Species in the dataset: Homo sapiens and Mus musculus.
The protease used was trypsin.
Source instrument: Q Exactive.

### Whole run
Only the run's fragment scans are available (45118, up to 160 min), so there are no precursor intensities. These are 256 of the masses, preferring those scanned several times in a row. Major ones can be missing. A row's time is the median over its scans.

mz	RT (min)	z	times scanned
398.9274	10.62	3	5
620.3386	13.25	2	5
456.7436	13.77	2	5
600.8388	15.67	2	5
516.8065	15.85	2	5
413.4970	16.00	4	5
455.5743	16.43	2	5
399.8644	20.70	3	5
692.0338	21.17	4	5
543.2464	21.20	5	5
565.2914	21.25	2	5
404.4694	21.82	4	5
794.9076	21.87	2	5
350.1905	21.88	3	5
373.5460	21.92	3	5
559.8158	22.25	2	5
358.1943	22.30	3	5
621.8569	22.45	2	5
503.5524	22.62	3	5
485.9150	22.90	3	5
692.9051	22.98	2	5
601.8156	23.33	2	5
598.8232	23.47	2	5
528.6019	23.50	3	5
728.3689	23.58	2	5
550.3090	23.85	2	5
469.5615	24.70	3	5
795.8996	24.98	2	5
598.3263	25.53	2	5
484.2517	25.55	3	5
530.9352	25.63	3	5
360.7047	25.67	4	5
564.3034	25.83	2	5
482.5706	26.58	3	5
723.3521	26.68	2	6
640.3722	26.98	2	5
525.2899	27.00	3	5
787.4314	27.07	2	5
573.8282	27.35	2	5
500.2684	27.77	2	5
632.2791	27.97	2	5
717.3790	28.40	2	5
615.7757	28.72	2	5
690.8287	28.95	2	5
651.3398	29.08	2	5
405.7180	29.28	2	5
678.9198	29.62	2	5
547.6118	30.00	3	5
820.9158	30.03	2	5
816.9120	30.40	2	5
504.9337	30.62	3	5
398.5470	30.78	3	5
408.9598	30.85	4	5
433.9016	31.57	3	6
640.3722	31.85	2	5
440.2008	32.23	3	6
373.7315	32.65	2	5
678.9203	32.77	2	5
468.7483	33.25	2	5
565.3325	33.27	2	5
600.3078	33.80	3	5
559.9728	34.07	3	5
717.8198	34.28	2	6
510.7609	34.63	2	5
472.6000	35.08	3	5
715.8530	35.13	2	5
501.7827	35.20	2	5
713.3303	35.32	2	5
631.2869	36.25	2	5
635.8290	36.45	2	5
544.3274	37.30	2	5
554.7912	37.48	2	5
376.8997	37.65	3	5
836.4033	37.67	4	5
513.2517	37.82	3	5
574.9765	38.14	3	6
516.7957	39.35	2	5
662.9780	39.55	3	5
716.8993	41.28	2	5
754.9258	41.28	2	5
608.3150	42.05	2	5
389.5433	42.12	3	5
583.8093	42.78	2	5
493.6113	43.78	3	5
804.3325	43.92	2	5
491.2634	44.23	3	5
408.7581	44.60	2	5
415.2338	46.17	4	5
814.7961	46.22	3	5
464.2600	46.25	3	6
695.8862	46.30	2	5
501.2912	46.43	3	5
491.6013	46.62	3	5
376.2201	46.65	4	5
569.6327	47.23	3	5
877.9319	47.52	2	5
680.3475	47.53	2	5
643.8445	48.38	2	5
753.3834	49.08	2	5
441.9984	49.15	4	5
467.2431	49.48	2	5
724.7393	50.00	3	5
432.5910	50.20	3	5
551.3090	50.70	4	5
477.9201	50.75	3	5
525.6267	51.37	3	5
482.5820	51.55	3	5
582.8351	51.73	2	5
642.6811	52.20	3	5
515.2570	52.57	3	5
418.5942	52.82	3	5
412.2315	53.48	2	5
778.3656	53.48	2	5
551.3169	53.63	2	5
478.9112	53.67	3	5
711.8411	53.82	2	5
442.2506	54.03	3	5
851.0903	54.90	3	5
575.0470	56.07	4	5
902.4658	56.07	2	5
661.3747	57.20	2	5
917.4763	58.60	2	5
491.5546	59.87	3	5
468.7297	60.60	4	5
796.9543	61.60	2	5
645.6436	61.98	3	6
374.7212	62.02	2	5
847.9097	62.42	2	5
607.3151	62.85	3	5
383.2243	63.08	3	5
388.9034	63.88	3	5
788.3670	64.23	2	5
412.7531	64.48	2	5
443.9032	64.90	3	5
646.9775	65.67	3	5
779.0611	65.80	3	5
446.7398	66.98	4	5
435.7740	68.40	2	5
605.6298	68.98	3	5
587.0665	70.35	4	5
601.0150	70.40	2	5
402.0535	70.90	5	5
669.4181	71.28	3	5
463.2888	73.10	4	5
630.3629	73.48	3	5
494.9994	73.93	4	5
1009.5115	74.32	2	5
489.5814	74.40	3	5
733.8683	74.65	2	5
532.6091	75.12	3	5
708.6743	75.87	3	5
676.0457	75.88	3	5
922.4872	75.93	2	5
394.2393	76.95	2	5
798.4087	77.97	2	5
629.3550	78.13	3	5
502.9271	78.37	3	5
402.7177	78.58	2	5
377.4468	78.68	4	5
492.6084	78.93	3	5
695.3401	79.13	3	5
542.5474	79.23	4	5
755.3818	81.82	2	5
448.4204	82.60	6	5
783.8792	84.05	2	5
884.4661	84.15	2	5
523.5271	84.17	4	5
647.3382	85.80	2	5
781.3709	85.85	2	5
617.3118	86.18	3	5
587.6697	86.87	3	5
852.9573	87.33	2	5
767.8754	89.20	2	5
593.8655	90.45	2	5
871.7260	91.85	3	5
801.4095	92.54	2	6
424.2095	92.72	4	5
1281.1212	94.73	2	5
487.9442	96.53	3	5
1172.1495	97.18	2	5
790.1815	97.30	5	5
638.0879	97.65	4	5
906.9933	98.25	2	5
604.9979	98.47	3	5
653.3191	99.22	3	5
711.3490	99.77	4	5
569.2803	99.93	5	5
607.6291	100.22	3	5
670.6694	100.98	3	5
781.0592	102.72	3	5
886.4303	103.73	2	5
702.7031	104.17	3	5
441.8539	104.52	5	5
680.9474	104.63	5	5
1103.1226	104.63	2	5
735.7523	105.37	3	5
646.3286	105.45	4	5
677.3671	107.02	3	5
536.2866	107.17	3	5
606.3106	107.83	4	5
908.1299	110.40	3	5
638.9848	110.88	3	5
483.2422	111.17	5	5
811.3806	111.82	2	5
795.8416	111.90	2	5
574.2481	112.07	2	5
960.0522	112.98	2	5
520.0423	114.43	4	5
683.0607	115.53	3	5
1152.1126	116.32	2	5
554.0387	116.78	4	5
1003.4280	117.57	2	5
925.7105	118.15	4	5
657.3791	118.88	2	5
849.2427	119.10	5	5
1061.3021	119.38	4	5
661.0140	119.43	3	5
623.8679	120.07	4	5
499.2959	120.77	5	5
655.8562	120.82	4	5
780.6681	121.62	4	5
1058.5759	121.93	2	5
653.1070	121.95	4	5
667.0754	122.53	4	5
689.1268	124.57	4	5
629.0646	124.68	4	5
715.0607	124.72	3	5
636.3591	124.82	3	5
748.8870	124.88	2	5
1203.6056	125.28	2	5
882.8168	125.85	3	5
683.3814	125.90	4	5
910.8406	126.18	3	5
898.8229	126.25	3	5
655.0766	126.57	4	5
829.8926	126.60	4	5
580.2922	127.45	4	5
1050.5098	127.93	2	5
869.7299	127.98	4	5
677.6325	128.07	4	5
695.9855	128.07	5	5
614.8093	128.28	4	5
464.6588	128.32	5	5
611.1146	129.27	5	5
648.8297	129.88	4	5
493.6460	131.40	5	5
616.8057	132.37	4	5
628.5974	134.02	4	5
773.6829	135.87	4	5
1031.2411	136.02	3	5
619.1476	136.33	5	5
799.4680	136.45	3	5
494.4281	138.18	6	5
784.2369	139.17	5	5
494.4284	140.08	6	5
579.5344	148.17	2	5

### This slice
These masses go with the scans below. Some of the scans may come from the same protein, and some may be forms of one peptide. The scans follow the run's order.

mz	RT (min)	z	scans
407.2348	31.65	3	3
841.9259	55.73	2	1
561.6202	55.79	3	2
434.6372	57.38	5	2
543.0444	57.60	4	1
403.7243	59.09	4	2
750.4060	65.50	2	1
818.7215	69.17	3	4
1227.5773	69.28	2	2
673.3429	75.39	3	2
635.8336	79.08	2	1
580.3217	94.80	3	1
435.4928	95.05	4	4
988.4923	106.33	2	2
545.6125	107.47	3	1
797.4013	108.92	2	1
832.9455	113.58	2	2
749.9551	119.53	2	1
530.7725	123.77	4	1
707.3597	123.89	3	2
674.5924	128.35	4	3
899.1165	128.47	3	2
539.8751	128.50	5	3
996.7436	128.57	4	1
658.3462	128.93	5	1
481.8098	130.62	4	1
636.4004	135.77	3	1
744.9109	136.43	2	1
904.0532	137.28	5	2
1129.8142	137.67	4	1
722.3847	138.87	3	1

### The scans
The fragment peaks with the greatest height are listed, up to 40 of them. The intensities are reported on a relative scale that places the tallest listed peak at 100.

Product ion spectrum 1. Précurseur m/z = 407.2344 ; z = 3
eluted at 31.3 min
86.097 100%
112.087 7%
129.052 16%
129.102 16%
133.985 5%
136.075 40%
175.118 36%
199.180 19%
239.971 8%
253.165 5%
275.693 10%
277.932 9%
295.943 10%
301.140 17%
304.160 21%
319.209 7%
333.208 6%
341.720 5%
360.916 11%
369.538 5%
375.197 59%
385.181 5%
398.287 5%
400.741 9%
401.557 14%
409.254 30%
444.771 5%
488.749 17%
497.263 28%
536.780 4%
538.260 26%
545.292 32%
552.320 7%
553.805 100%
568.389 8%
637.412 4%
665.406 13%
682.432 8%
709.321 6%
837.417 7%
Interpreted peaks:
mz,ion
175.118,y1
304.160,y2
375.197,y3
538.260,y4
709.321,y6
837.417,y7
497.263,y8++
553.805,y9++
369.538,y9+++
568.389,b5
682.432,b6
341.720,b6++
488.749,y8-NH3++
545.292,y9-NH3++
275.693,b5-H2O++
665.406,b6-NH3
333.208,b6-NH3++
199.180,a2
401.557,precursor-NH3+++
398.287,LRK internal
86.097,imm(L/I)
112.087,imm(R-NH3)
136.075,imm(Y)
Peptide candidates:
1) LLRKGNYAER, probability 99%
Source protein: Histone H2A type 1-C (H2AC6, Q93077) (or a close relative)

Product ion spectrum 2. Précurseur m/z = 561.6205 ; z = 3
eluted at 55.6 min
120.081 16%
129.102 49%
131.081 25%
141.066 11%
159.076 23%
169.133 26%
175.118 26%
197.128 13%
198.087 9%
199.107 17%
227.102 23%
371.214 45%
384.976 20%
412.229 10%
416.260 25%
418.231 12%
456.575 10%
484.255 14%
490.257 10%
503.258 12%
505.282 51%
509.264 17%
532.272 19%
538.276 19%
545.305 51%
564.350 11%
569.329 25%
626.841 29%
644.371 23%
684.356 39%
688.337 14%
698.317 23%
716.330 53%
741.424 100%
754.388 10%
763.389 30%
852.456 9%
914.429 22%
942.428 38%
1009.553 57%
Interpreted peaks:
mz,ion
175.118,y1
416.260,y4
545.305,y5
644.371,y6
741.424,y7
371.214,y7++
716.330,b7
942.428,b9
852.456,y8-H2O
698.317,b7-H2O
688.337,a7
914.429,a9
Peptide candidates:
1) ARQEGSSPEPVEGLAR, probability 90%
Source protein: Bcl-2-binding component 3, isoforms 1/2 (BBC3, Q9BXH1)

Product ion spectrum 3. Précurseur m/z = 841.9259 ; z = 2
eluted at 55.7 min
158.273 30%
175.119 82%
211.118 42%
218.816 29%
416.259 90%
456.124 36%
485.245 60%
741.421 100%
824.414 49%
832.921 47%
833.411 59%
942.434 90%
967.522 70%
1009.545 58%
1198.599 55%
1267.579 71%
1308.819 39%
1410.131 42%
Same neutral mass as scan 2, at another charge and at about the same time. The peaks in common include scan 2's b9, y1, y4 and y7.
Interpreted peaks:
mz,ion
175.119,y1
416.259,y4
741.421,y7
967.522,y9
1198.599,y12
485.245,b4
942.434,b9
1267.579,b12
211.118,b2-NH3
832.921,precursor-H2O++
833.411,precursor-NH3++
Peptide candidates:
1) ARQEGSSPEPVEGLAR, probability 90%
Source protein: Bcl-2-binding component 3, isoforms 1/2 (BBC3, Q9BXH1)

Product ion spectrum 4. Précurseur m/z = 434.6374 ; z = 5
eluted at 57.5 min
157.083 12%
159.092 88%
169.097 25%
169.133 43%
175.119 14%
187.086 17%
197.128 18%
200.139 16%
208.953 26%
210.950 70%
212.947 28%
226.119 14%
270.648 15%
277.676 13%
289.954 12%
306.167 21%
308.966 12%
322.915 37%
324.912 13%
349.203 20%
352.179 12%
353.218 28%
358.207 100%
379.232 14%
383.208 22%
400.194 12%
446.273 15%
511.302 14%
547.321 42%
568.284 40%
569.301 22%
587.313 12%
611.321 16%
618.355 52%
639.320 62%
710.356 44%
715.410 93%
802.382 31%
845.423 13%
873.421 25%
Interpreted peaks:
mz,ion
446.273,y4
547.321,y5
618.355,y6
715.410,y7
358.207,y7++
200.139,b2
349.203,y7-H2O++
379.232,b4-NH3
383.208,PVW internal
400.194,AGRD internal
511.302,KPVW internal
569.301,PATGNK internal
159.092,imm(W)
Peptide candidates:
1) AKPVWYAGRDPAAAPATGNKK, probability 90%
Source protein: 2-oxoglutarate dehydrogenase complex component E1 (OGDH, Q02218)

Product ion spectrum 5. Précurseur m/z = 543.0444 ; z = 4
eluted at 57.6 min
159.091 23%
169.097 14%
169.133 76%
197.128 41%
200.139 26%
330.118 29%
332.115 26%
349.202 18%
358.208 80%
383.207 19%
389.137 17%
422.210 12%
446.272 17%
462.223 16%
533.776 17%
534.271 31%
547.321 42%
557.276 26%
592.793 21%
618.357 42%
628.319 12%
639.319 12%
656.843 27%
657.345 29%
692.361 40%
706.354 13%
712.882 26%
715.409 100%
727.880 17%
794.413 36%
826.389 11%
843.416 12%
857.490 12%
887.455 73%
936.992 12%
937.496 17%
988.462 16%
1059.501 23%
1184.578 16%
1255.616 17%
Same neutral mass as scan 4, in a different charge state and at about the same time. Recurring here: scan 4's b2, y4, y5, y6, y7 and y7++.
Interpreted peaks:
mz,ion
446.272,y4
547.321,y5
618.357,y6
715.409,y7
358.208,y7++
857.490,y9
712.882,y15++
794.413,y16++
887.455,y17++
936.992,y18++
657.345,y19+++
200.139,b2
656.843,b12++
692.361,b13++
727.880,b14++
349.202,y7-H2O++
169.097,PA internal
169.133,PV-CO internal
197.128,PV internal
383.207,PVW internal
159.091,imm(W)
937.496,y18++ isotope
Peptide candidates:
1) AKPVWYAGRDPAAAPATGNKK, probability 99%
Source protein: 2-oxoglutarate dehydrogenase complex component E1 (OGDH, Q02218)

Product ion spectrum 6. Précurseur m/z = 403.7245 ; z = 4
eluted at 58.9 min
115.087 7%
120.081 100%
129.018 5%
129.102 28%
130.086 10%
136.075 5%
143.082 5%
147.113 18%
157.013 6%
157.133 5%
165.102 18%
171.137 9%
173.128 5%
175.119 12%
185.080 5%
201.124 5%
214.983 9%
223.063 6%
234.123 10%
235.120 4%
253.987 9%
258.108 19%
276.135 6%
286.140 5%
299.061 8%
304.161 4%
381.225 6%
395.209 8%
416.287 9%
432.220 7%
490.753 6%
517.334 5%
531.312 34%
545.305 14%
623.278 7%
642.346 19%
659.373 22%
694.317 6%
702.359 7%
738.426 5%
Interpreted peaks:
mz,ion
175.119,y1
304.161,y2
738.426,b7
157.133,a2
Peptide candidates:
1) ALAEKQPELQISER, probability 60%
2) another sequence or form, probability 40%
Source protein: Deoxynucleoside triphosphate triphosphohydrolase SAMHD1 (Samhd1, Q60710, Mus musculus), if the peptide is right

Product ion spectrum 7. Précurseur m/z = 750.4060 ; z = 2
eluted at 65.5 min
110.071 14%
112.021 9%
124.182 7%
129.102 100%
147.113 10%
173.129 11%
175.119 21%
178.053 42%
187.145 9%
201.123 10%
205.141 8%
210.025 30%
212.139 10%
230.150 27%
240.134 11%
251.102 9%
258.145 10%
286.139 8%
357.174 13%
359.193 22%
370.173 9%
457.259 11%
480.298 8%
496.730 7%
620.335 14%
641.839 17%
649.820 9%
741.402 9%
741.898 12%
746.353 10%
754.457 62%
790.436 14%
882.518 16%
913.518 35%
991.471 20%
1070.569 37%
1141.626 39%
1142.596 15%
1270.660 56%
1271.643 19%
Interpreted peaks:
mz,ion
175.119,y1
754.457,y6
882.518,y7
1070.569,y9
1141.626,y10
1270.660,y11
230.150,b2
359.193,b3
746.353,b7
212.139,b2-H2O
741.402,precursor-H2O++
741.898,precursor-NH3++
240.134,KE-H2O internal
258.145,KE internal
Peptide candidates:
1) TKEAGMQPQLQIR, probability 99%
Source protein: Hypoxia up-regulated protein 1 (HYOU1, Q9Y4L1)

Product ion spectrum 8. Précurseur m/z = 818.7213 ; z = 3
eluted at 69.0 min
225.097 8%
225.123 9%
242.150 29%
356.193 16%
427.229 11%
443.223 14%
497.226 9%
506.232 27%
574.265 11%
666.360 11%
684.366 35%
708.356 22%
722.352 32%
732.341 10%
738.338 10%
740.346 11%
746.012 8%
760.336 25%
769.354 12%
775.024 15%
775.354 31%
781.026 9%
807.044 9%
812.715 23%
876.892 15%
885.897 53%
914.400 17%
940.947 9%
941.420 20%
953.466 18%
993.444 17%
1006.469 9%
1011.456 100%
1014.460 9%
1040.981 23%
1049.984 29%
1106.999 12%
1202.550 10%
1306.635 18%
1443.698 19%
Interpreted peaks:
mz,ion
356.193,y3
443.223,y4
574.265,y5
914.400,y9
1011.456,y10
506.232,y10++
885.897,y18++
1014.460,y20++
1106.999,y22++
738.338,y22+++
781.026,y23+++
242.150,b2
427.229,b4
684.366,b6
953.466,b9
1306.635,b13
1443.698,b14
722.352,b14++
940.947,b19++
1006.469,b20++
1049.984,b21++
993.444,y10-H2O
497.226,y10-H2O++
876.892,y18-H2O++
941.420,y19-H2O++
225.123,b2-NH3
666.360,b6-H2O
1040.981,b21-H2O++
812.715,precursor-H2O+++
225.097,SH internal
Peptide candidates:
1) LQGQKEPGDQGPAHPPGADMSHSL, probability 90%
Source protein: Small ribosomal subunit protein uS2m (MRPS2, Q9Y399)

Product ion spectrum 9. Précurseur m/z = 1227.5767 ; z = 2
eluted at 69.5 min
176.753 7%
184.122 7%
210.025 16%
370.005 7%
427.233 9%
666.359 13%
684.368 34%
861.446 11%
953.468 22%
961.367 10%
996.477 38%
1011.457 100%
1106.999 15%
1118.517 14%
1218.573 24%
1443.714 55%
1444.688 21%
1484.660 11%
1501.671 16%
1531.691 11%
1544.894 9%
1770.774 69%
The same neutral mass as scan 8, at another charge and at about the same time. Shared peaks include that scan's b4, b6, b9, b14, y10 and y22++.
Interpreted peaks:
mz,ion
1011.457,y10
1501.671,y15
1770.774,y18
1106.999,y22++
427.233,b4
684.368,b6
953.468,b9
1443.714,b14
1118.517,b22++
1484.660,y15-NH3
666.359,b6-H2O
1218.573,precursor-H2O++
Peptide candidates:
1) LQGQKEPGDQGPAHPPGADMSHSL, probability 90%
Source protein: Small ribosomal subunit protein uS2m (MRPS2, Q9Y399)

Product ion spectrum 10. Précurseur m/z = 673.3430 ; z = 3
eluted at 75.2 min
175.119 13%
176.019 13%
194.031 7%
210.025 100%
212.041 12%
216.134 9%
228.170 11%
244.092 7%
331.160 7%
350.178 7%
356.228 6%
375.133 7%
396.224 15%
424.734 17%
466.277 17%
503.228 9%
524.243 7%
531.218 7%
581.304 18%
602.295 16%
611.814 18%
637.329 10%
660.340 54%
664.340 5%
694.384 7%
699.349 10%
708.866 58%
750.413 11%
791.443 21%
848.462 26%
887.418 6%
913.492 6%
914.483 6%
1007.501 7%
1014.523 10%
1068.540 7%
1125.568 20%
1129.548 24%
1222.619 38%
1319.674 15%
Interpreted peaks:
mz,ion
175.119,y1
466.277,y3
581.304,y4
694.384,y5
791.443,y6
396.224,y6++
848.462,y7
424.734,y7++
1068.540,y9
1125.568,y10
1222.619,y11
611.814,y11++
1319.674,y12
660.340,y12++
708.866,y13++
228.170,b2
356.228,b3
602.295,b5
699.349,b6
350.178,b6++
1007.501,b10
887.418,y16-NH3++
244.092,QD internal
375.133,QDM internal
503.228,KQDM internal
Peptide candidates:
1) VKQDMPPPGGYGPIDYKR, probability 99%
Source protein: NADH dehydrogenase [ubiquinone] 1 alpha subcomplex subunit 13 (NDUFA13, Q9P0J0)

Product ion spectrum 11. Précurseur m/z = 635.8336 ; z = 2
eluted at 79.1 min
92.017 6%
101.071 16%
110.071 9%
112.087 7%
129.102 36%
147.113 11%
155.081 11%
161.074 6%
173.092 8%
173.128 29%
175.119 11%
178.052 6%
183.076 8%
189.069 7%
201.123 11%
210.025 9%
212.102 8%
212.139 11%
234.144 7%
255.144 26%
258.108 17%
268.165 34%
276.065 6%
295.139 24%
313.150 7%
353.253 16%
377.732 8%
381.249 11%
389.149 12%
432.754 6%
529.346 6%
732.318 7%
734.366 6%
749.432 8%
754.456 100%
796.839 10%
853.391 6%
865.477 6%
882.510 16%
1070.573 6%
Compared with scan 7, the neutral mass is about 229.14 Da lighter. Recurring here: scan 7's y1, y6, y7 and y9.
Interpreted peaks:
mz,ion
175.119,y1
529.346,y4
754.456,y6
377.732,y6++
882.510,y7
1070.573,y9
258.108,b3
389.149,b4
183.076,b2-H2O
173.092,a2
101.071,imm(Q)
112.087,imm(R-NH3)
Peptide candidates:
1) EAGMQPQLQIR, probability 99%
Source protein: Hypoxia up-regulated protein 1 (HYOU1, Q9Y4L1)

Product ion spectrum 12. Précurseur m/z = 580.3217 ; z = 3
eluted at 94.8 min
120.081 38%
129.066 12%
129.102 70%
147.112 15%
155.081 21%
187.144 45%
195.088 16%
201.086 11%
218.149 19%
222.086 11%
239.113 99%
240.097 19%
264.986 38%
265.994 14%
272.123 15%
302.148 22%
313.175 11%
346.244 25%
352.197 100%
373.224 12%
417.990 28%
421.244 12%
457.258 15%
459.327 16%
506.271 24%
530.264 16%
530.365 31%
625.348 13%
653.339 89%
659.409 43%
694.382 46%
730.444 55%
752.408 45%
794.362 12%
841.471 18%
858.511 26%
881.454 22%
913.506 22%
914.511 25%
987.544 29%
Interpreted peaks:
mz,ion
147.112,y1
218.149,y2
346.244,y3
459.327,y4
530.365,y5
659.409,y6
730.444,y7
987.544,y9
694.382,y13++
239.113,b2
352.197,b3
506.271,b5
653.339,b6
752.408,b7
881.454,b8
129.102,y1-H2O
841.471,y8-NH3
421.244,y8-NH3++
625.348,a6
155.081,PG internal
201.086,AE internal
272.123,AEA internal
302.148,PGF internal
530.264,PGFVE internal
120.081,imm(F)
Peptide candidates:
1) THLPGFVEQAEALKAK, probability 99%
Source protein: Peroxiredoxin-5, mitochondrial (PRDX5, P30044)

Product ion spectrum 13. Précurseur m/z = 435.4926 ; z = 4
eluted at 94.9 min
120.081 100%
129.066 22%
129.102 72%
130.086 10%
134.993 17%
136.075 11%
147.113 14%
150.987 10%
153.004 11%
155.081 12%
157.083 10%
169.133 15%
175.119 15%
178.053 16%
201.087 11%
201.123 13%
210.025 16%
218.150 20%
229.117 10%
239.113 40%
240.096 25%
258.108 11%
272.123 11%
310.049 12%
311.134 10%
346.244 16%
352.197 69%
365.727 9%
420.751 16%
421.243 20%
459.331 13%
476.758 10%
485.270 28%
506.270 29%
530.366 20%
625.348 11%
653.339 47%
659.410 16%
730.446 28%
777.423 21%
The same neutral mass as scan 12, in a different charge state and at about the same time. The peaks in common include that scan's b6, y1, y2, y3, y4, y5, y6 and y7.
Interpreted peaks:
mz,ion
147.113,y1
218.150,y2
346.244,y3
459.331,y4
530.366,y5
659.410,y6
730.446,y7
365.727,y7++
239.113,b2
352.197,b3
506.270,b5
653.339,b6
129.102,y1-H2O
130.086,y1-NH3
201.123,y2-NH3
420.751,y8-H2O++
421.243,y8-NH3++
485.270,y9-H2O++
625.348,a6
155.081,PG internal
201.087,AE internal
229.117,VE internal
240.096,EQ-H2O internal
258.108,EQ internal
272.123,AEA internal
120.081,imm(F)
Peptide candidates:
1) THLPGFVEQAEALKAK, probability 99%
Source protein: Peroxiredoxin-5, mitochondrial (PRDX5, P30044)

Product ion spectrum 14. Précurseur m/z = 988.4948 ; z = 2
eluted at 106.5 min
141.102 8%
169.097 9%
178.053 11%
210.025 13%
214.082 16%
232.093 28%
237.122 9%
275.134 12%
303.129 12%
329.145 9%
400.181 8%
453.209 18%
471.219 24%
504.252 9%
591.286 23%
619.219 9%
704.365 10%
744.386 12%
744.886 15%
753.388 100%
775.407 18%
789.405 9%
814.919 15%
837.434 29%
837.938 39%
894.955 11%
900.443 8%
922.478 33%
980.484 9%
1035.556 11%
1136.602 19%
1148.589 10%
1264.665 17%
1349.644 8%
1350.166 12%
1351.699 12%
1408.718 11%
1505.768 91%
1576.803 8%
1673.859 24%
Interpreted peaks:
mz,ion
504.252,y5
591.286,y6
704.365,y7
775.407,y8
922.478,y9
1035.556,y10
1136.602,y11
1264.665,y13
1351.699,y14
1408.718,y15
1505.768,y16
753.388,y16++
1576.803,y17
1673.859,y18
837.434,y18++
232.093,b3
303.129,b4
400.181,b5
471.219,b6
744.386,y16-H2O++
214.082,b3-H2O
453.209,b6-H2O
275.134,a4
141.102,AP-CO internal
169.097,AP internal
744.886,y16-H2O++ isotope
837.938,y18++ isotope
Peptide candidates:
1) SSGAPAPGSGATIFALSSGQGR, probability 99%
Source protein: 5-taurinomethyluridine-[tRNA] synthase subunit GTPB3, mitochondrial (GTPBP3, Q969Y2)

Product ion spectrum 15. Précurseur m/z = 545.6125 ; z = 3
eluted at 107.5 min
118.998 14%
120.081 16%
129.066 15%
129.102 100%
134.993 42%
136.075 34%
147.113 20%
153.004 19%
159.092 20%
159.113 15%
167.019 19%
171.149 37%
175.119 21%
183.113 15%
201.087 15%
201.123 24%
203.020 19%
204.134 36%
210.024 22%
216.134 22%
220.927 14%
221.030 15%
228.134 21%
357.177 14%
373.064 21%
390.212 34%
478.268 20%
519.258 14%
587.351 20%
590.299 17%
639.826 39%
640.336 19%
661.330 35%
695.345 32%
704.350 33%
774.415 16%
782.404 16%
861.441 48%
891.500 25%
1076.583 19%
Interpreted peaks:
mz,ion
147.113,y1
204.134,y2
390.212,y3
519.258,y4
590.299,y5
661.330,y6
774.415,y7
861.441,y8
1076.583,y10
639.826,y12++
704.350,y13++
782.404,y15++
129.066,b2
228.134,b3
357.177,b4
129.102,y1-H2O
695.345,y13-H2O++
183.113,SL-H2O internal
201.087,EA internal
201.123,SL internal
216.134,SK internal
159.092,imm(W)
Peptide candidates:
1) AGVEAMSKSLAAEWGK, probability 99%
Source protein: 2,4-dienoyl-CoA reductase [(3E)-enoyl-CoA-producing], mitochondrial (DECR1, Q16698)

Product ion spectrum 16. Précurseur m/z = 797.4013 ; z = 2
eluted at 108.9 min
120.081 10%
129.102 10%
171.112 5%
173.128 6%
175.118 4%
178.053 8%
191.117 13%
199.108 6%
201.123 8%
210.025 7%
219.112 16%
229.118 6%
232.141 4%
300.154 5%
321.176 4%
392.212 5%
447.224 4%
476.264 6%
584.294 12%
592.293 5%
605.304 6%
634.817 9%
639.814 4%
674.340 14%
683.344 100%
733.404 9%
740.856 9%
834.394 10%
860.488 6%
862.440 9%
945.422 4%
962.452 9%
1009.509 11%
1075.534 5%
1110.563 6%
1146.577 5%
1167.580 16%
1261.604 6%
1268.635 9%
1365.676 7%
Interpreted peaks:
mz,ion
175.118,y1
232.141,y2
476.264,y4
605.304,y5
733.404,y6
862.440,y7
1009.509,y8
1110.563,y9
1167.580,y10
584.294,y10++
1268.635,y11
634.817,y11++
1365.676,y12
683.344,y12++
740.856,y13++
229.118,b2
674.340,y12-H2O++
201.123,a2
171.112,IG internal
199.108,PT internal
120.081,imm(F)
Peptide candidates:
1) LDPTGTFEKEMIGR, probability 99%
Source protein: 2,4-dienoyl-CoA reductase [(3E)-enoyl-CoA-producing], mitochondrial (DECR1, Q16698)
Further peaks fit a co-eluting peptide: AFLDALQNQAEASSK [z=2] - b2 219.112, y3 321.176, y4 392.212, b4 447.224, y6 592.293, y8 834.394, y9 962.452, y10 1075.534, y11 1146.577, y12 1261.604

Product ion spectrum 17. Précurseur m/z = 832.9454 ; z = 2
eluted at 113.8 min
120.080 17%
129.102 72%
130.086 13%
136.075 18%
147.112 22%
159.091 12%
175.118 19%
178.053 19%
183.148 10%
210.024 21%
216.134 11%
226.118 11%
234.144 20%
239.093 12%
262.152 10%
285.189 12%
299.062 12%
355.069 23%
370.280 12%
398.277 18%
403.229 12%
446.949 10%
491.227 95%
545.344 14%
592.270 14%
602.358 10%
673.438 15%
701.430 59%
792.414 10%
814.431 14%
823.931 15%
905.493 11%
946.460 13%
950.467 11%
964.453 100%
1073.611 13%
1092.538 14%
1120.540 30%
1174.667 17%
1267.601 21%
Interpreted peaks:
mz,ion
147.112,y1
234.144,y2
491.227,y5
592.270,y6
964.453,y10
1120.540,y12
1267.601,y13
285.189,b3
398.277,b4
545.344,b5
602.358,b6
701.430,b7
1073.611,b11
1174.667,b12
129.102,y1-H2O
130.086,y1-NH3
216.134,y2-H2O
946.460,y10-H2O
370.280,a4
673.438,a7
823.931,precursor-H2O++
226.118,PGA internal
120.080,imm(F)
Peptide candidates:
1) KGVLFGVPGAFTPGCSK, probability 99%
Source protein: Peroxiredoxin-5, mitochondrial (PRDX5, P30044)

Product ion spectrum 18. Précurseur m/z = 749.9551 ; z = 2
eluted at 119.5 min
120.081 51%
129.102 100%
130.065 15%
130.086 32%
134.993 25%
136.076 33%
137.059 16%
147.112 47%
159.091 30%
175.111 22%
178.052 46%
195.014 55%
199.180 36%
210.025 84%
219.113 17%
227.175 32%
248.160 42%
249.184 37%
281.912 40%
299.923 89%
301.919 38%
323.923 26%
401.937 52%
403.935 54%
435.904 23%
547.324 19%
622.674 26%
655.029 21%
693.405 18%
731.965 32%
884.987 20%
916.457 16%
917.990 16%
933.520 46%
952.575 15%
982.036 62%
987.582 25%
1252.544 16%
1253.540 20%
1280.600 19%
Interpreted peaks:
mz,ion
147.112,y1
248.160,y2
547.324,y4
987.582,y8
693.405,y12++
227.175,b2
952.575,b9
129.102,y1-H2O
130.086,y1-NH3
199.180,a2
159.091,imm(W)
Peptide candidates:
1) LLEGVKQALWLTK, probability 99%
Source protein: Large ribosomal subunit protein mL37 (MRPL37, Q9BZE1)

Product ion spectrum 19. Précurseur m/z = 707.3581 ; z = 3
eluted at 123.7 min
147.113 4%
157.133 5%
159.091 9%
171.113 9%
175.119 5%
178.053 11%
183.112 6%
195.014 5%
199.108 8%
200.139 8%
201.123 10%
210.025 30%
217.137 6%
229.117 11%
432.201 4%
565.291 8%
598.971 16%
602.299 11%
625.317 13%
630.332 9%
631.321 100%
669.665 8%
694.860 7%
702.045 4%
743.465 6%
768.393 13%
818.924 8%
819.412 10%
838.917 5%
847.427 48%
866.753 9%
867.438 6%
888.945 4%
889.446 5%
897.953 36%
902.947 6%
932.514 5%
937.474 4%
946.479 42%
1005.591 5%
Against scan 16, this peptide measures about 526.26 Da heavier. The peaks in common include scan 16's b2 and y1. Shifted by that mass, divided by the ion's charge: scan 16's y10++ to 847.427 (y15++ here), y11++ to 897.953 (y16++ here), y12++ to 946.479 (y17++ here).
Interpreted peaks:
mz,ion
175.119,y1
432.201,y4
630.332,y11++
694.860,y12++
768.393,y13++
818.924,y14++
847.427,y15++
897.953,y16++
598.971,y16+++
946.479,y17++
631.321,y17+++
669.665,y18+++
229.117,b2
838.917,y15-NH3++
888.945,y16-H2O++
889.446,y16-NH3++
937.474,y17-H2O++
201.123,a2
171.113,IG internal
199.108,PT internal
Peptide candidates:
1) LDPTGTFEKEMIGRIPCGR, probability 99%
Source protein: 2,4-dienoyl-CoA reductase [(3E)-enoyl-CoA-producing], mitochondrial (DECR1, Q16698)

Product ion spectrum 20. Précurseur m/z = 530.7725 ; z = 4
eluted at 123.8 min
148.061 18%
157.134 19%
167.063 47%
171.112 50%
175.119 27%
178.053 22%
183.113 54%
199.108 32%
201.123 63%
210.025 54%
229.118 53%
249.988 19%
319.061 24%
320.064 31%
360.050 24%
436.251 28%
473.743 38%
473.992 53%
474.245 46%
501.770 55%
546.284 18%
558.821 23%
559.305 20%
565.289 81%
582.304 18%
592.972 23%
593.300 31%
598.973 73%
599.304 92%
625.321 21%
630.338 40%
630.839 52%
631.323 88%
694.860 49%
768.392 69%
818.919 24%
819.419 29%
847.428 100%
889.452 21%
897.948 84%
The same neutral mass as scan 19, in a different charge state and at about the same time. Shared peaks include scan 19's y11++, y12++, y13++, y14++, y15++, y16++, y16+++ and y17+++.
Interpreted peaks:
mz,ion
175.119,y1
436.251,y8++
501.770,y9++
630.338,y11++
694.860,y12++
768.392,y13++
818.919,y14++
546.284,y14+++
847.428,y15++
565.289,y15+++
897.948,y16++
598.973,y16+++
631.323,y17+++
473.743,y17++++
229.118,b2
201.123,a2
171.112,IG internal
199.108,PT internal
473.992,y17++++ isotope
474.245,y17++++ 2nd isotope
599.304,y16+++ isotope
630.839,y11++ isotope
819.419,y14++ isotope
Peptide candidates:
1) LDPTGTFEKEMIGRIPCGR, probability 99%
Source protein: 2,4-dienoyl-CoA reductase [(3E)-enoyl-CoA-producing], mitochondrial (DECR1, Q16698)

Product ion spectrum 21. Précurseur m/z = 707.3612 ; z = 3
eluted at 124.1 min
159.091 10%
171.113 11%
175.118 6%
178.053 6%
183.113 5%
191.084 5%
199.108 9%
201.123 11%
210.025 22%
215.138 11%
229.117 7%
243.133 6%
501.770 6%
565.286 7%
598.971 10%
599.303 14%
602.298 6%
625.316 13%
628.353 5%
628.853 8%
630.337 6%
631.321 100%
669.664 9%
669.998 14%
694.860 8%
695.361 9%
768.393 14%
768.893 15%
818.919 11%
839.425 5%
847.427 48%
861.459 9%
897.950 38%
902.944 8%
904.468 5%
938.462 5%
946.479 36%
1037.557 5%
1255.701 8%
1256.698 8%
The same neutral mass as scan 20, in a different charge state and at about the same time. Recurring here: scan 20's y11++, y12++, y13++, y14++, y15++, y16++, y16+++ and y17+++.
Interpreted peaks:
mz,ion
175.118,y1
501.770,y9++
630.337,y11++
694.860,y12++
768.393,y13++
818.919,y14++
847.427,y15++
897.950,y16++
598.971,y16+++
946.479,y17++
631.321,y17+++
669.664,y18+++
229.117,b2
201.123,a2
599.303,y16+++ isotope
669.998,y18+++ isotope
695.361,y12++ isotope
768.893,y13++ isotope
Peptide candidates:
1) LDPTGTFEKEMIGRIPCGR, probability 99%
Source protein: 2,4-dienoyl-CoA reductase [(3E)-enoyl-CoA-producing], mitochondrial (DECR1, Q16698)

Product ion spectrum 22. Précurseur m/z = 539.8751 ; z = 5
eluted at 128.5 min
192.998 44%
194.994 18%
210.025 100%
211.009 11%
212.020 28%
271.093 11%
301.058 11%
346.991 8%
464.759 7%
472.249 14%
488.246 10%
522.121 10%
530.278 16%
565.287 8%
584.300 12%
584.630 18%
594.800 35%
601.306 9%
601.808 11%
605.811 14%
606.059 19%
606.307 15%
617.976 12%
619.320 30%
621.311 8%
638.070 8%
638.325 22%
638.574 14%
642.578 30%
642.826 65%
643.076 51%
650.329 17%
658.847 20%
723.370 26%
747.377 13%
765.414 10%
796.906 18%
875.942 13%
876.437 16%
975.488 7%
Interpreted peaks:
mz,ion
464.759,y8++
530.278,y9++
594.800,y10++
658.847,y11++
723.370,y12++
796.906,y13++
565.287,y14+++
875.942,y15++
584.300,y15+++
617.976,y16+++
650.329,y17+++
747.377,b7
472.249,SRLD internal
584.630,y15+++ isotope
876.437,y15++ isotope
Peptide candidates:
1) GAFSRLDPTGTFEKEMIGRIPC[+57.0215]GR, probability 90%
Source protein: 2,4-dienoyl-CoA reductase [(3E)-enoyl-CoA-producing], mitochondrial (DECR1, Q16698)

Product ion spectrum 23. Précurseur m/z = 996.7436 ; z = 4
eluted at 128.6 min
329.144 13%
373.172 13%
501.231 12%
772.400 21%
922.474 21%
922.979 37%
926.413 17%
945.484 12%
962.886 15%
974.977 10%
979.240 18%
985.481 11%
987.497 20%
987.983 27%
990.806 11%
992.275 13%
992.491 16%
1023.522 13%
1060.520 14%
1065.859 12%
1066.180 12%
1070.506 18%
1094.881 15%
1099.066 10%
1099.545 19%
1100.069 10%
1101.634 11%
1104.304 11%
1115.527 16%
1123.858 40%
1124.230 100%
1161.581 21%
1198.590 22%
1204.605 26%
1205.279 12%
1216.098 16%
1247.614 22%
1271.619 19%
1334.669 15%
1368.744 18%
Interpreted peaks:
mz,ion
922.979,y16++
1060.520,y18++
1334.669,y23++
1023.522,y27+++
1066.180,y28+++
1124.230,y30+++
1204.605,y32+++
1247.614,y33+++
373.172,b4
501.231,b5
1070.506,b20++
1115.527,y19-H2O++
992.491,precursor-NH3++++
Peptide candidates:
1) ATAEQISSQTGNKVHAIQC[+57.0215]DVRDPDMVQN[+0.9840]TVSELIK, probability 25%
2) ATAEQISSQTGNKVHAIQC[+57.0215]DVRDPDMVQ[+0.9840]NTVSELIK, probability 10%
3) another sequence or form, probability 65%
Source protein: 2,4-dienoyl-CoA reductase [(3E)-enoyl-CoA-producing], mitochondrial (DECR1, Q16698), if the peptide is right

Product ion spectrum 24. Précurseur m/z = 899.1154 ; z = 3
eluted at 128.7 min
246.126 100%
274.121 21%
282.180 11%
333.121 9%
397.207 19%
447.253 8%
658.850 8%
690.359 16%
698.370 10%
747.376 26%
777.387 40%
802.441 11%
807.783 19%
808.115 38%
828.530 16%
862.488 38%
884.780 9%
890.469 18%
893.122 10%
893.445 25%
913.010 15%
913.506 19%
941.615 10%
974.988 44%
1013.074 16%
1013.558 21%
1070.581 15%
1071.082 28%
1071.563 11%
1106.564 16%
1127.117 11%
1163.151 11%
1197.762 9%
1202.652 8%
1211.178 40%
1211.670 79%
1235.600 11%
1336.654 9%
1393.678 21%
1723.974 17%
Interpreted peaks:
mz,ion
658.850,y11++
974.988,y17++
747.376,b7
893.122,precursor-H2O+++
893.445,precursor-NH3+++
Peptide candidates:
1) GAFSRLDPTGTFEKEMIGRIPC[+57.0215]GR, probability 60%
2) another sequence or form, probability 40%
Source protein: 2,4-dienoyl-CoA reductase [(3E)-enoyl-CoA-producing], mitochondrial (DECR1, Q16698), if the peptide is right
Further peaks fit a co-eluting peptide: C[+57.0215]IPALDSLTPANEDQKIGIEIIKR [z=3] - b2 274.121, y7 828.530, y8 941.615, y10 1197.762, y15 1723.974

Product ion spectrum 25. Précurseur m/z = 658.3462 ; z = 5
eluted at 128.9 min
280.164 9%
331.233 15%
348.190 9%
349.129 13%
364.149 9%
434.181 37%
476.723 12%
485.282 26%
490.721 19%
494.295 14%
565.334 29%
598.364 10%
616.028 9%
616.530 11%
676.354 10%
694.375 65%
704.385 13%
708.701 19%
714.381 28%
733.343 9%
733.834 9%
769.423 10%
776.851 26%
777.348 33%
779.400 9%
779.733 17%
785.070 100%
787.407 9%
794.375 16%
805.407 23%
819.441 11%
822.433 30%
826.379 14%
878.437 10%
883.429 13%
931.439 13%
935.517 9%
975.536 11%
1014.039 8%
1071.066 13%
Interpreted peaks:
mz,ion
331.233,y3
494.295,y4
565.334,y5
694.375,y6
822.433,y7
935.517,y8
878.437,y23+++
485.282,b4
598.364,b5
769.423,b7
1014.039,b18++
676.354,b18+++
1071.066,b19++
714.381,b19+++
785.070,b21+++
805.407,y7-NH3
348.190,AYI internal
364.149,EAY internal
Peptide candidates:
1) IRSQIGNTESELKKLAEENPDLQEAYIAK, probability 90%
Source protein: Ganglioside-induced differentiation-associated protein 1 (GDAP1, Q8TB36)

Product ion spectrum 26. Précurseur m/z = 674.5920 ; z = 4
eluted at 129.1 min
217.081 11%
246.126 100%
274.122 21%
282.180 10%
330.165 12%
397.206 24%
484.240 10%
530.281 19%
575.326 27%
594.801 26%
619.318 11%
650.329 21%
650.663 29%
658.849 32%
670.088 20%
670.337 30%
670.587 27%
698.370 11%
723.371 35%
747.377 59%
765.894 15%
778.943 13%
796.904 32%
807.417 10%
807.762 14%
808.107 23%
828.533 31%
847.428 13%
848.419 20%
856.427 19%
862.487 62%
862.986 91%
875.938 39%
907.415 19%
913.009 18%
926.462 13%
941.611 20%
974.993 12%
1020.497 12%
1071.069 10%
The same neutral mass as scan 22, in a different charge state. The peaks in common include scan 22's b7, y9++, y10++, y11++, y12++, y13++, y15++ and y17+++.
Interpreted peaks:
mz,ion
530.281,y9++
594.801,y10++
658.849,y11++
723.371,y12++
796.904,y13++
847.428,y14++
875.938,y15++
926.462,y16++
974.993,y17++
650.329,y17+++
807.417,y21+++
856.427,y22+++
747.377,b7
670.088,precursor-H2O++++
670.337,precursor-NH3++++
650.663,y17+++ isotope
670.587,precursor-NH3++++ isotope
Peptide candidates:
1) GAFSRLDPTGTFEKEMIGRIPC[+57.0215]GR, probability 90%
Source protein: 2,4-dienoyl-CoA reductase [(3E)-enoyl-CoA-producing], mitochondrial (DECR1, Q16698)

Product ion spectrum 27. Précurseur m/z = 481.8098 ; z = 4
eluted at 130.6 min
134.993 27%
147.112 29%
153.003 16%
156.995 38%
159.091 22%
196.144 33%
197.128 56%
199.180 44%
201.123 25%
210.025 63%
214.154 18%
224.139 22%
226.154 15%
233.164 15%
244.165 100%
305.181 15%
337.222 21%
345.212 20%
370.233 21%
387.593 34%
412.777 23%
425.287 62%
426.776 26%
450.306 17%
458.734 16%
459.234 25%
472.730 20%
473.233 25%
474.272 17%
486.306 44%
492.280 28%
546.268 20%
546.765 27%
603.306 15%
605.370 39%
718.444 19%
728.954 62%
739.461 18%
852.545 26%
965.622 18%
Interpreted peaks:
mz,ion
147.112,y1
244.165,y2
345.212,y3
492.280,y4
605.370,y5
718.444,y6
728.954,y12++
486.306,y12+++
226.154,y2-H2O
474.272,y4-H2O
224.139,b2-H2O
337.222,b3-H2O
450.306,b4-H2O
214.154,a2
739.461,PFRKPL internal
Peptide candidates:
1) QILLPFRKPLIIFTPK, probability 90%
Source protein: 2-oxoglutarate dehydrogenase complex component E1 (OGDH, Q02218) (or a close relative)

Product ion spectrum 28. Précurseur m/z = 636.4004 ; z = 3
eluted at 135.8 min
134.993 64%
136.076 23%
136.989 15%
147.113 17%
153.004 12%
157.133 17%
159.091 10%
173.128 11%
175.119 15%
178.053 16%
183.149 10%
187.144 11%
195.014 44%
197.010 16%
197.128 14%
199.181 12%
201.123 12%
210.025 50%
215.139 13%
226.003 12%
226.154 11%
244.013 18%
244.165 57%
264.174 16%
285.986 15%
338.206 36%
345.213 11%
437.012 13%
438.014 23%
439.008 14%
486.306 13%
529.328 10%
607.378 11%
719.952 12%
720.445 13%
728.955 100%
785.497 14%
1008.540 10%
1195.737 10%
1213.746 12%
Compared with scan 27, this peptide measures about 17.03 Da lighter. Shared peaks include scan 27's y1, y2, y3 and y12++.
Interpreted peaks:
mz,ion
147.113,y1
244.165,y2
345.213,y3
728.955,y12++
785.497,y13++
338.206,b3
226.154,y2-H2O
719.952,y12-H2O++
720.445,y12-NH3++
197.128,a2
529.328,PFRK internal
Peptide candidates:
1) [-17.0265]-QILLPFRKPLIIFTPK, probability 90%
Source protein: 2-oxoglutarate dehydrogenase complex component E1 (OGDH, Q02218) (or a close relative)

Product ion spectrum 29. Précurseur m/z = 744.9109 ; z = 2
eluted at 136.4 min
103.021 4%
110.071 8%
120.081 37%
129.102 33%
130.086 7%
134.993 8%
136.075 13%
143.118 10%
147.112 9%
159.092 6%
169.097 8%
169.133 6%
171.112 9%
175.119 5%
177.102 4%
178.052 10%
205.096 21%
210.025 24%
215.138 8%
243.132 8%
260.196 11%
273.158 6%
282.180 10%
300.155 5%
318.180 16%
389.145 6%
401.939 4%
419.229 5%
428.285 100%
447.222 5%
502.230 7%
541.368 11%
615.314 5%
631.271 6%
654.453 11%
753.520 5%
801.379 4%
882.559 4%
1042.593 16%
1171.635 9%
Interpreted peaks:
mz,ion
147.112,y1
260.196,y2
428.285,y4
541.368,y5
654.453,y6
753.520,y7
882.559,y8
1042.593,y10
1171.635,y11
205.096,b2
318.180,b3
447.222,b4
129.102,y1-H2O
130.086,y1-NH3
177.102,a2
419.229,a4
143.118,GL-CO internal
169.097,PA internal
171.112,GL internal
215.138,LE-CO internal
243.132,LE internal
282.180,IPA internal
300.155,GLE internal
389.145,GCEV internal
120.081,imm(F)
Peptide candidates:
1) FGLEGCEVLIPALK, probability 99%
Source protein: 2-oxoglutarate dehydrogenase complex component E1 (OGDH, Q02218)

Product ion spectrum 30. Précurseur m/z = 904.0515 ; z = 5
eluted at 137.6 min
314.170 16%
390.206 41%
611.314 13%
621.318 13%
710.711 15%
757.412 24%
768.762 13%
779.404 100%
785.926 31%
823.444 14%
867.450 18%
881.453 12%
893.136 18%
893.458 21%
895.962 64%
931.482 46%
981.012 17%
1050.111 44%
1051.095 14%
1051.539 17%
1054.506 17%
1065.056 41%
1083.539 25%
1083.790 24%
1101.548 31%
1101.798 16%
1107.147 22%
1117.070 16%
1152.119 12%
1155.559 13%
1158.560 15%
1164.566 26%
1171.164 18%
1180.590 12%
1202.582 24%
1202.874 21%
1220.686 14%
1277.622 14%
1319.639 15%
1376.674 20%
Interpreted peaks:
mz,ion
611.314,y5
779.404,y7
390.206,y7++
1277.622,y34+++
621.318,b10++
1164.566,b30+++
Peptide candidates:
1) VQHYRELLDSLPMDAYTHGC[+57.0215]ILHPELTVDSMIPAYATTR with an M+2 precursor, probability 60%
2) another sequence or form, probability 40%
Source protein: Ganglioside-induced differentiation-associated protein 1 (GDAP1, Q8TB36), if the peptide is right

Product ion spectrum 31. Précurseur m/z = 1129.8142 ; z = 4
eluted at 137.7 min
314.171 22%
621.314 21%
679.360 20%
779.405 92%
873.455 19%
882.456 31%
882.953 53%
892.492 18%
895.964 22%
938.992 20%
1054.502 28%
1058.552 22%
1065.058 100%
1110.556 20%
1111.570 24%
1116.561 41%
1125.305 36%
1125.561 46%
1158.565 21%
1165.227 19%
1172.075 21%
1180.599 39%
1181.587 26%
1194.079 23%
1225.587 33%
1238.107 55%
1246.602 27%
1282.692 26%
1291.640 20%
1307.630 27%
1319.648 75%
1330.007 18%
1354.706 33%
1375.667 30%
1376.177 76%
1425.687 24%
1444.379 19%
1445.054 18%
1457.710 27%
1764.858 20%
Interpreted peaks:
mz,ion
779.405,y7
892.492,y8
1110.556,y10
1225.587,y11
1425.687,y13
1764.858,y16
882.953,y16++
621.314,b10++
1354.706,b11
1375.667,b23++
1307.630,y12-NH3
1457.710,y26-H2O++
1376.177,b23++ isotope
Peptide candidates:
1) VQHYRELLDSLPMDAYTHGC[+57.0215]ILHPELTVDSMIPAYATTR with an M+2 precursor, probability 60%
2) another sequence or form, probability 40%
Source protein: Ganglioside-induced differentiation-associated protein 1 (GDAP1, Q8TB36), if the peptide is right

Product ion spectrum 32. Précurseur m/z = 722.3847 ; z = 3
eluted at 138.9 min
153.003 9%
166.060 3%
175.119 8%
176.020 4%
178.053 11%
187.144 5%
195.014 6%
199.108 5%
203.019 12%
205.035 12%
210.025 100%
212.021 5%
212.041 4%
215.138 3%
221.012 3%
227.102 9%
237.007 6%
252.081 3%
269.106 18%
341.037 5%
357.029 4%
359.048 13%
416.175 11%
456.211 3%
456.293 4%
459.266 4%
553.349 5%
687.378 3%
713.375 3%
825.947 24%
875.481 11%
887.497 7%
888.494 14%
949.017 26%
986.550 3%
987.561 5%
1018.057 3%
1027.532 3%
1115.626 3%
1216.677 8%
Interpreted peaks:
mz,ion
175.119,y1
1027.532,y8
825.947,y13++
875.481,y14++
949.017,y15++
269.106,b2
416.175,b3
Peptide candidates:
1) MHFVPWLARPIFPPWDR, probability 90%
Source protein: Large ribosomal subunit protein mL37 (MRPL37, Q9BZE1)

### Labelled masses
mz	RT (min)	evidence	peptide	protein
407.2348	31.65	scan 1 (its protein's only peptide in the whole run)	LLRKGNYAER	H2AC6 (or a close relative) (rests on one peptide)
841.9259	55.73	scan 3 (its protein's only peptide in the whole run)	ARQEGSSPEPVEGLAR	BBC3 (rests on one peptide)
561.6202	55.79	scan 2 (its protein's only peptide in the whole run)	ARQEGSSPEPVEGLAR	BBC3 (rests on one peptide)
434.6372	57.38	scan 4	AKPVWYAGRDPAAAPATGNKK	OGDH
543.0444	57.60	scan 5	AKPVWYAGRDPAAAPATGNKK	OGDH
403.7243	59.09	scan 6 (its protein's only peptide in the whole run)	ALAEKQPELQISER (uncertain)	Samhd1, if the peptide is right (rests on one peptide)
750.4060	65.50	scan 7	TKEAGMQPQLQIR	HYOU1
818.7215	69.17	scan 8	LQGQKEPGDQGPAHPPGADMSHSL	MRPS2
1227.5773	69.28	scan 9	LQGQKEPGDQGPAHPPGADMSHSL	MRPS2
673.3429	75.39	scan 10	VKQDMPPPGGYGPIDYKR	NDUFA13
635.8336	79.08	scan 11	EAGMQPQLQIR	HYOU1
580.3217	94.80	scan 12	THLPGFVEQAEALKAK	PRDX5
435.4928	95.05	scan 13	THLPGFVEQAEALKAK	PRDX5
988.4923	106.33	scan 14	SSGAPAPGSGATIFALSSGQGR	GTPBP3
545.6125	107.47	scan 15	AGVEAMSKSLAAEWGK	DECR1
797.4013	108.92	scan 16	LDPTGTFEKEMIGR	DECR1
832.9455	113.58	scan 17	KGVLFGVPGAFTPGCSK	PRDX5
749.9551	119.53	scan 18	LLEGVKQALWLTK	MRPL37
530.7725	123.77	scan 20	LDPTGTFEKEMIGRIPCGR	DECR1
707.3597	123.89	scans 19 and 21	LDPTGTFEKEMIGRIPCGR	DECR1
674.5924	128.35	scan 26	GAFSRLDPTGTFEKEMIGRIPC[+57.0215]GR	DECR1
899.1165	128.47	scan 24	GAFSRLDPTGTFEKEMIGRIPC[+57.0215]GR (uncertain)	DECR1, if the peptide is right
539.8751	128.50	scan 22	GAFSRLDPTGTFEKEMIGRIPC[+57.0215]GR	DECR1
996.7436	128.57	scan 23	ATAEQISSQTGNKVHAIQC[+57.0215]DVRDPDMVQN[+0.9840]TVSELIK (only a guess)	DECR1, if the peptide is right
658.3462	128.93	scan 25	IRSQIGNTESELKKLAEENPDLQEAYIAK	GDAP1
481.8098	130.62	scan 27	QILLPFRKPLIIFTPK	OGDH (or a close relative)
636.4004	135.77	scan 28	[-17.0265]-QILLPFRKPLIIFTPK	OGDH (or a close relative)
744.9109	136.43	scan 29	FGLEGCEVLIPALK	OGDH
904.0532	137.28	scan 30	VQHYRELLDSLPMDAYTHGC[+57.0215]ILHPELTVDSMIPAYATTR with an M+2 precursor (uncertain)	GDAP1, if the peptide is right
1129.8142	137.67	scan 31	VQHYRELLDSLPMDAYTHGC[+57.0215]ILHPELTVDSMIPAYATTR with an M+2 precursor (uncertain)	GDAP1, if the peptide is right
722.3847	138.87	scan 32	MHFVPWLARPIFPPWDR	MRPL37

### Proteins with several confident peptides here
- Scans 4, 5, 27, 28 and 29: 3 peptides of 2-oxoglutarate dehydrogenase complex component E1 (OGDH, Q02218). These scans cover residues 278-291, 845-860 and 980-1000 of its 1023 residues. 1 of the peptides could also come from a close relative.
- Scans 7 and 11: 2 peptides of Hypoxia up-regulated protein 1 (HYOU1, Q9Y4L1). These scans cover residues 250-262 of its 999 residues.
- Scans 12, 13 and 17: 2 peptides of Peroxiredoxin-5, mitochondrial (PRDX5, P30044). These scans cover residues 86-118 of its 214 residues.
- Scans 15, 16, 19, 20, 21, 22 and 26: 4 peptides of 2,4-dienoyl-CoA reductase [(3E)-enoyl-CoA-producing], mitochondrial (DECR1, Q16698). These scans cover residues 215-230 and 247-270 of its 335 residues. Scans 23 and 24 may belong here too.
- Scans 18 and 32: 2 peptides of Large ribosomal subunit protein mL37 (MRPL37, Q9BZE1). These scans cover residues 64-80 and 113-125 of its 423 residues.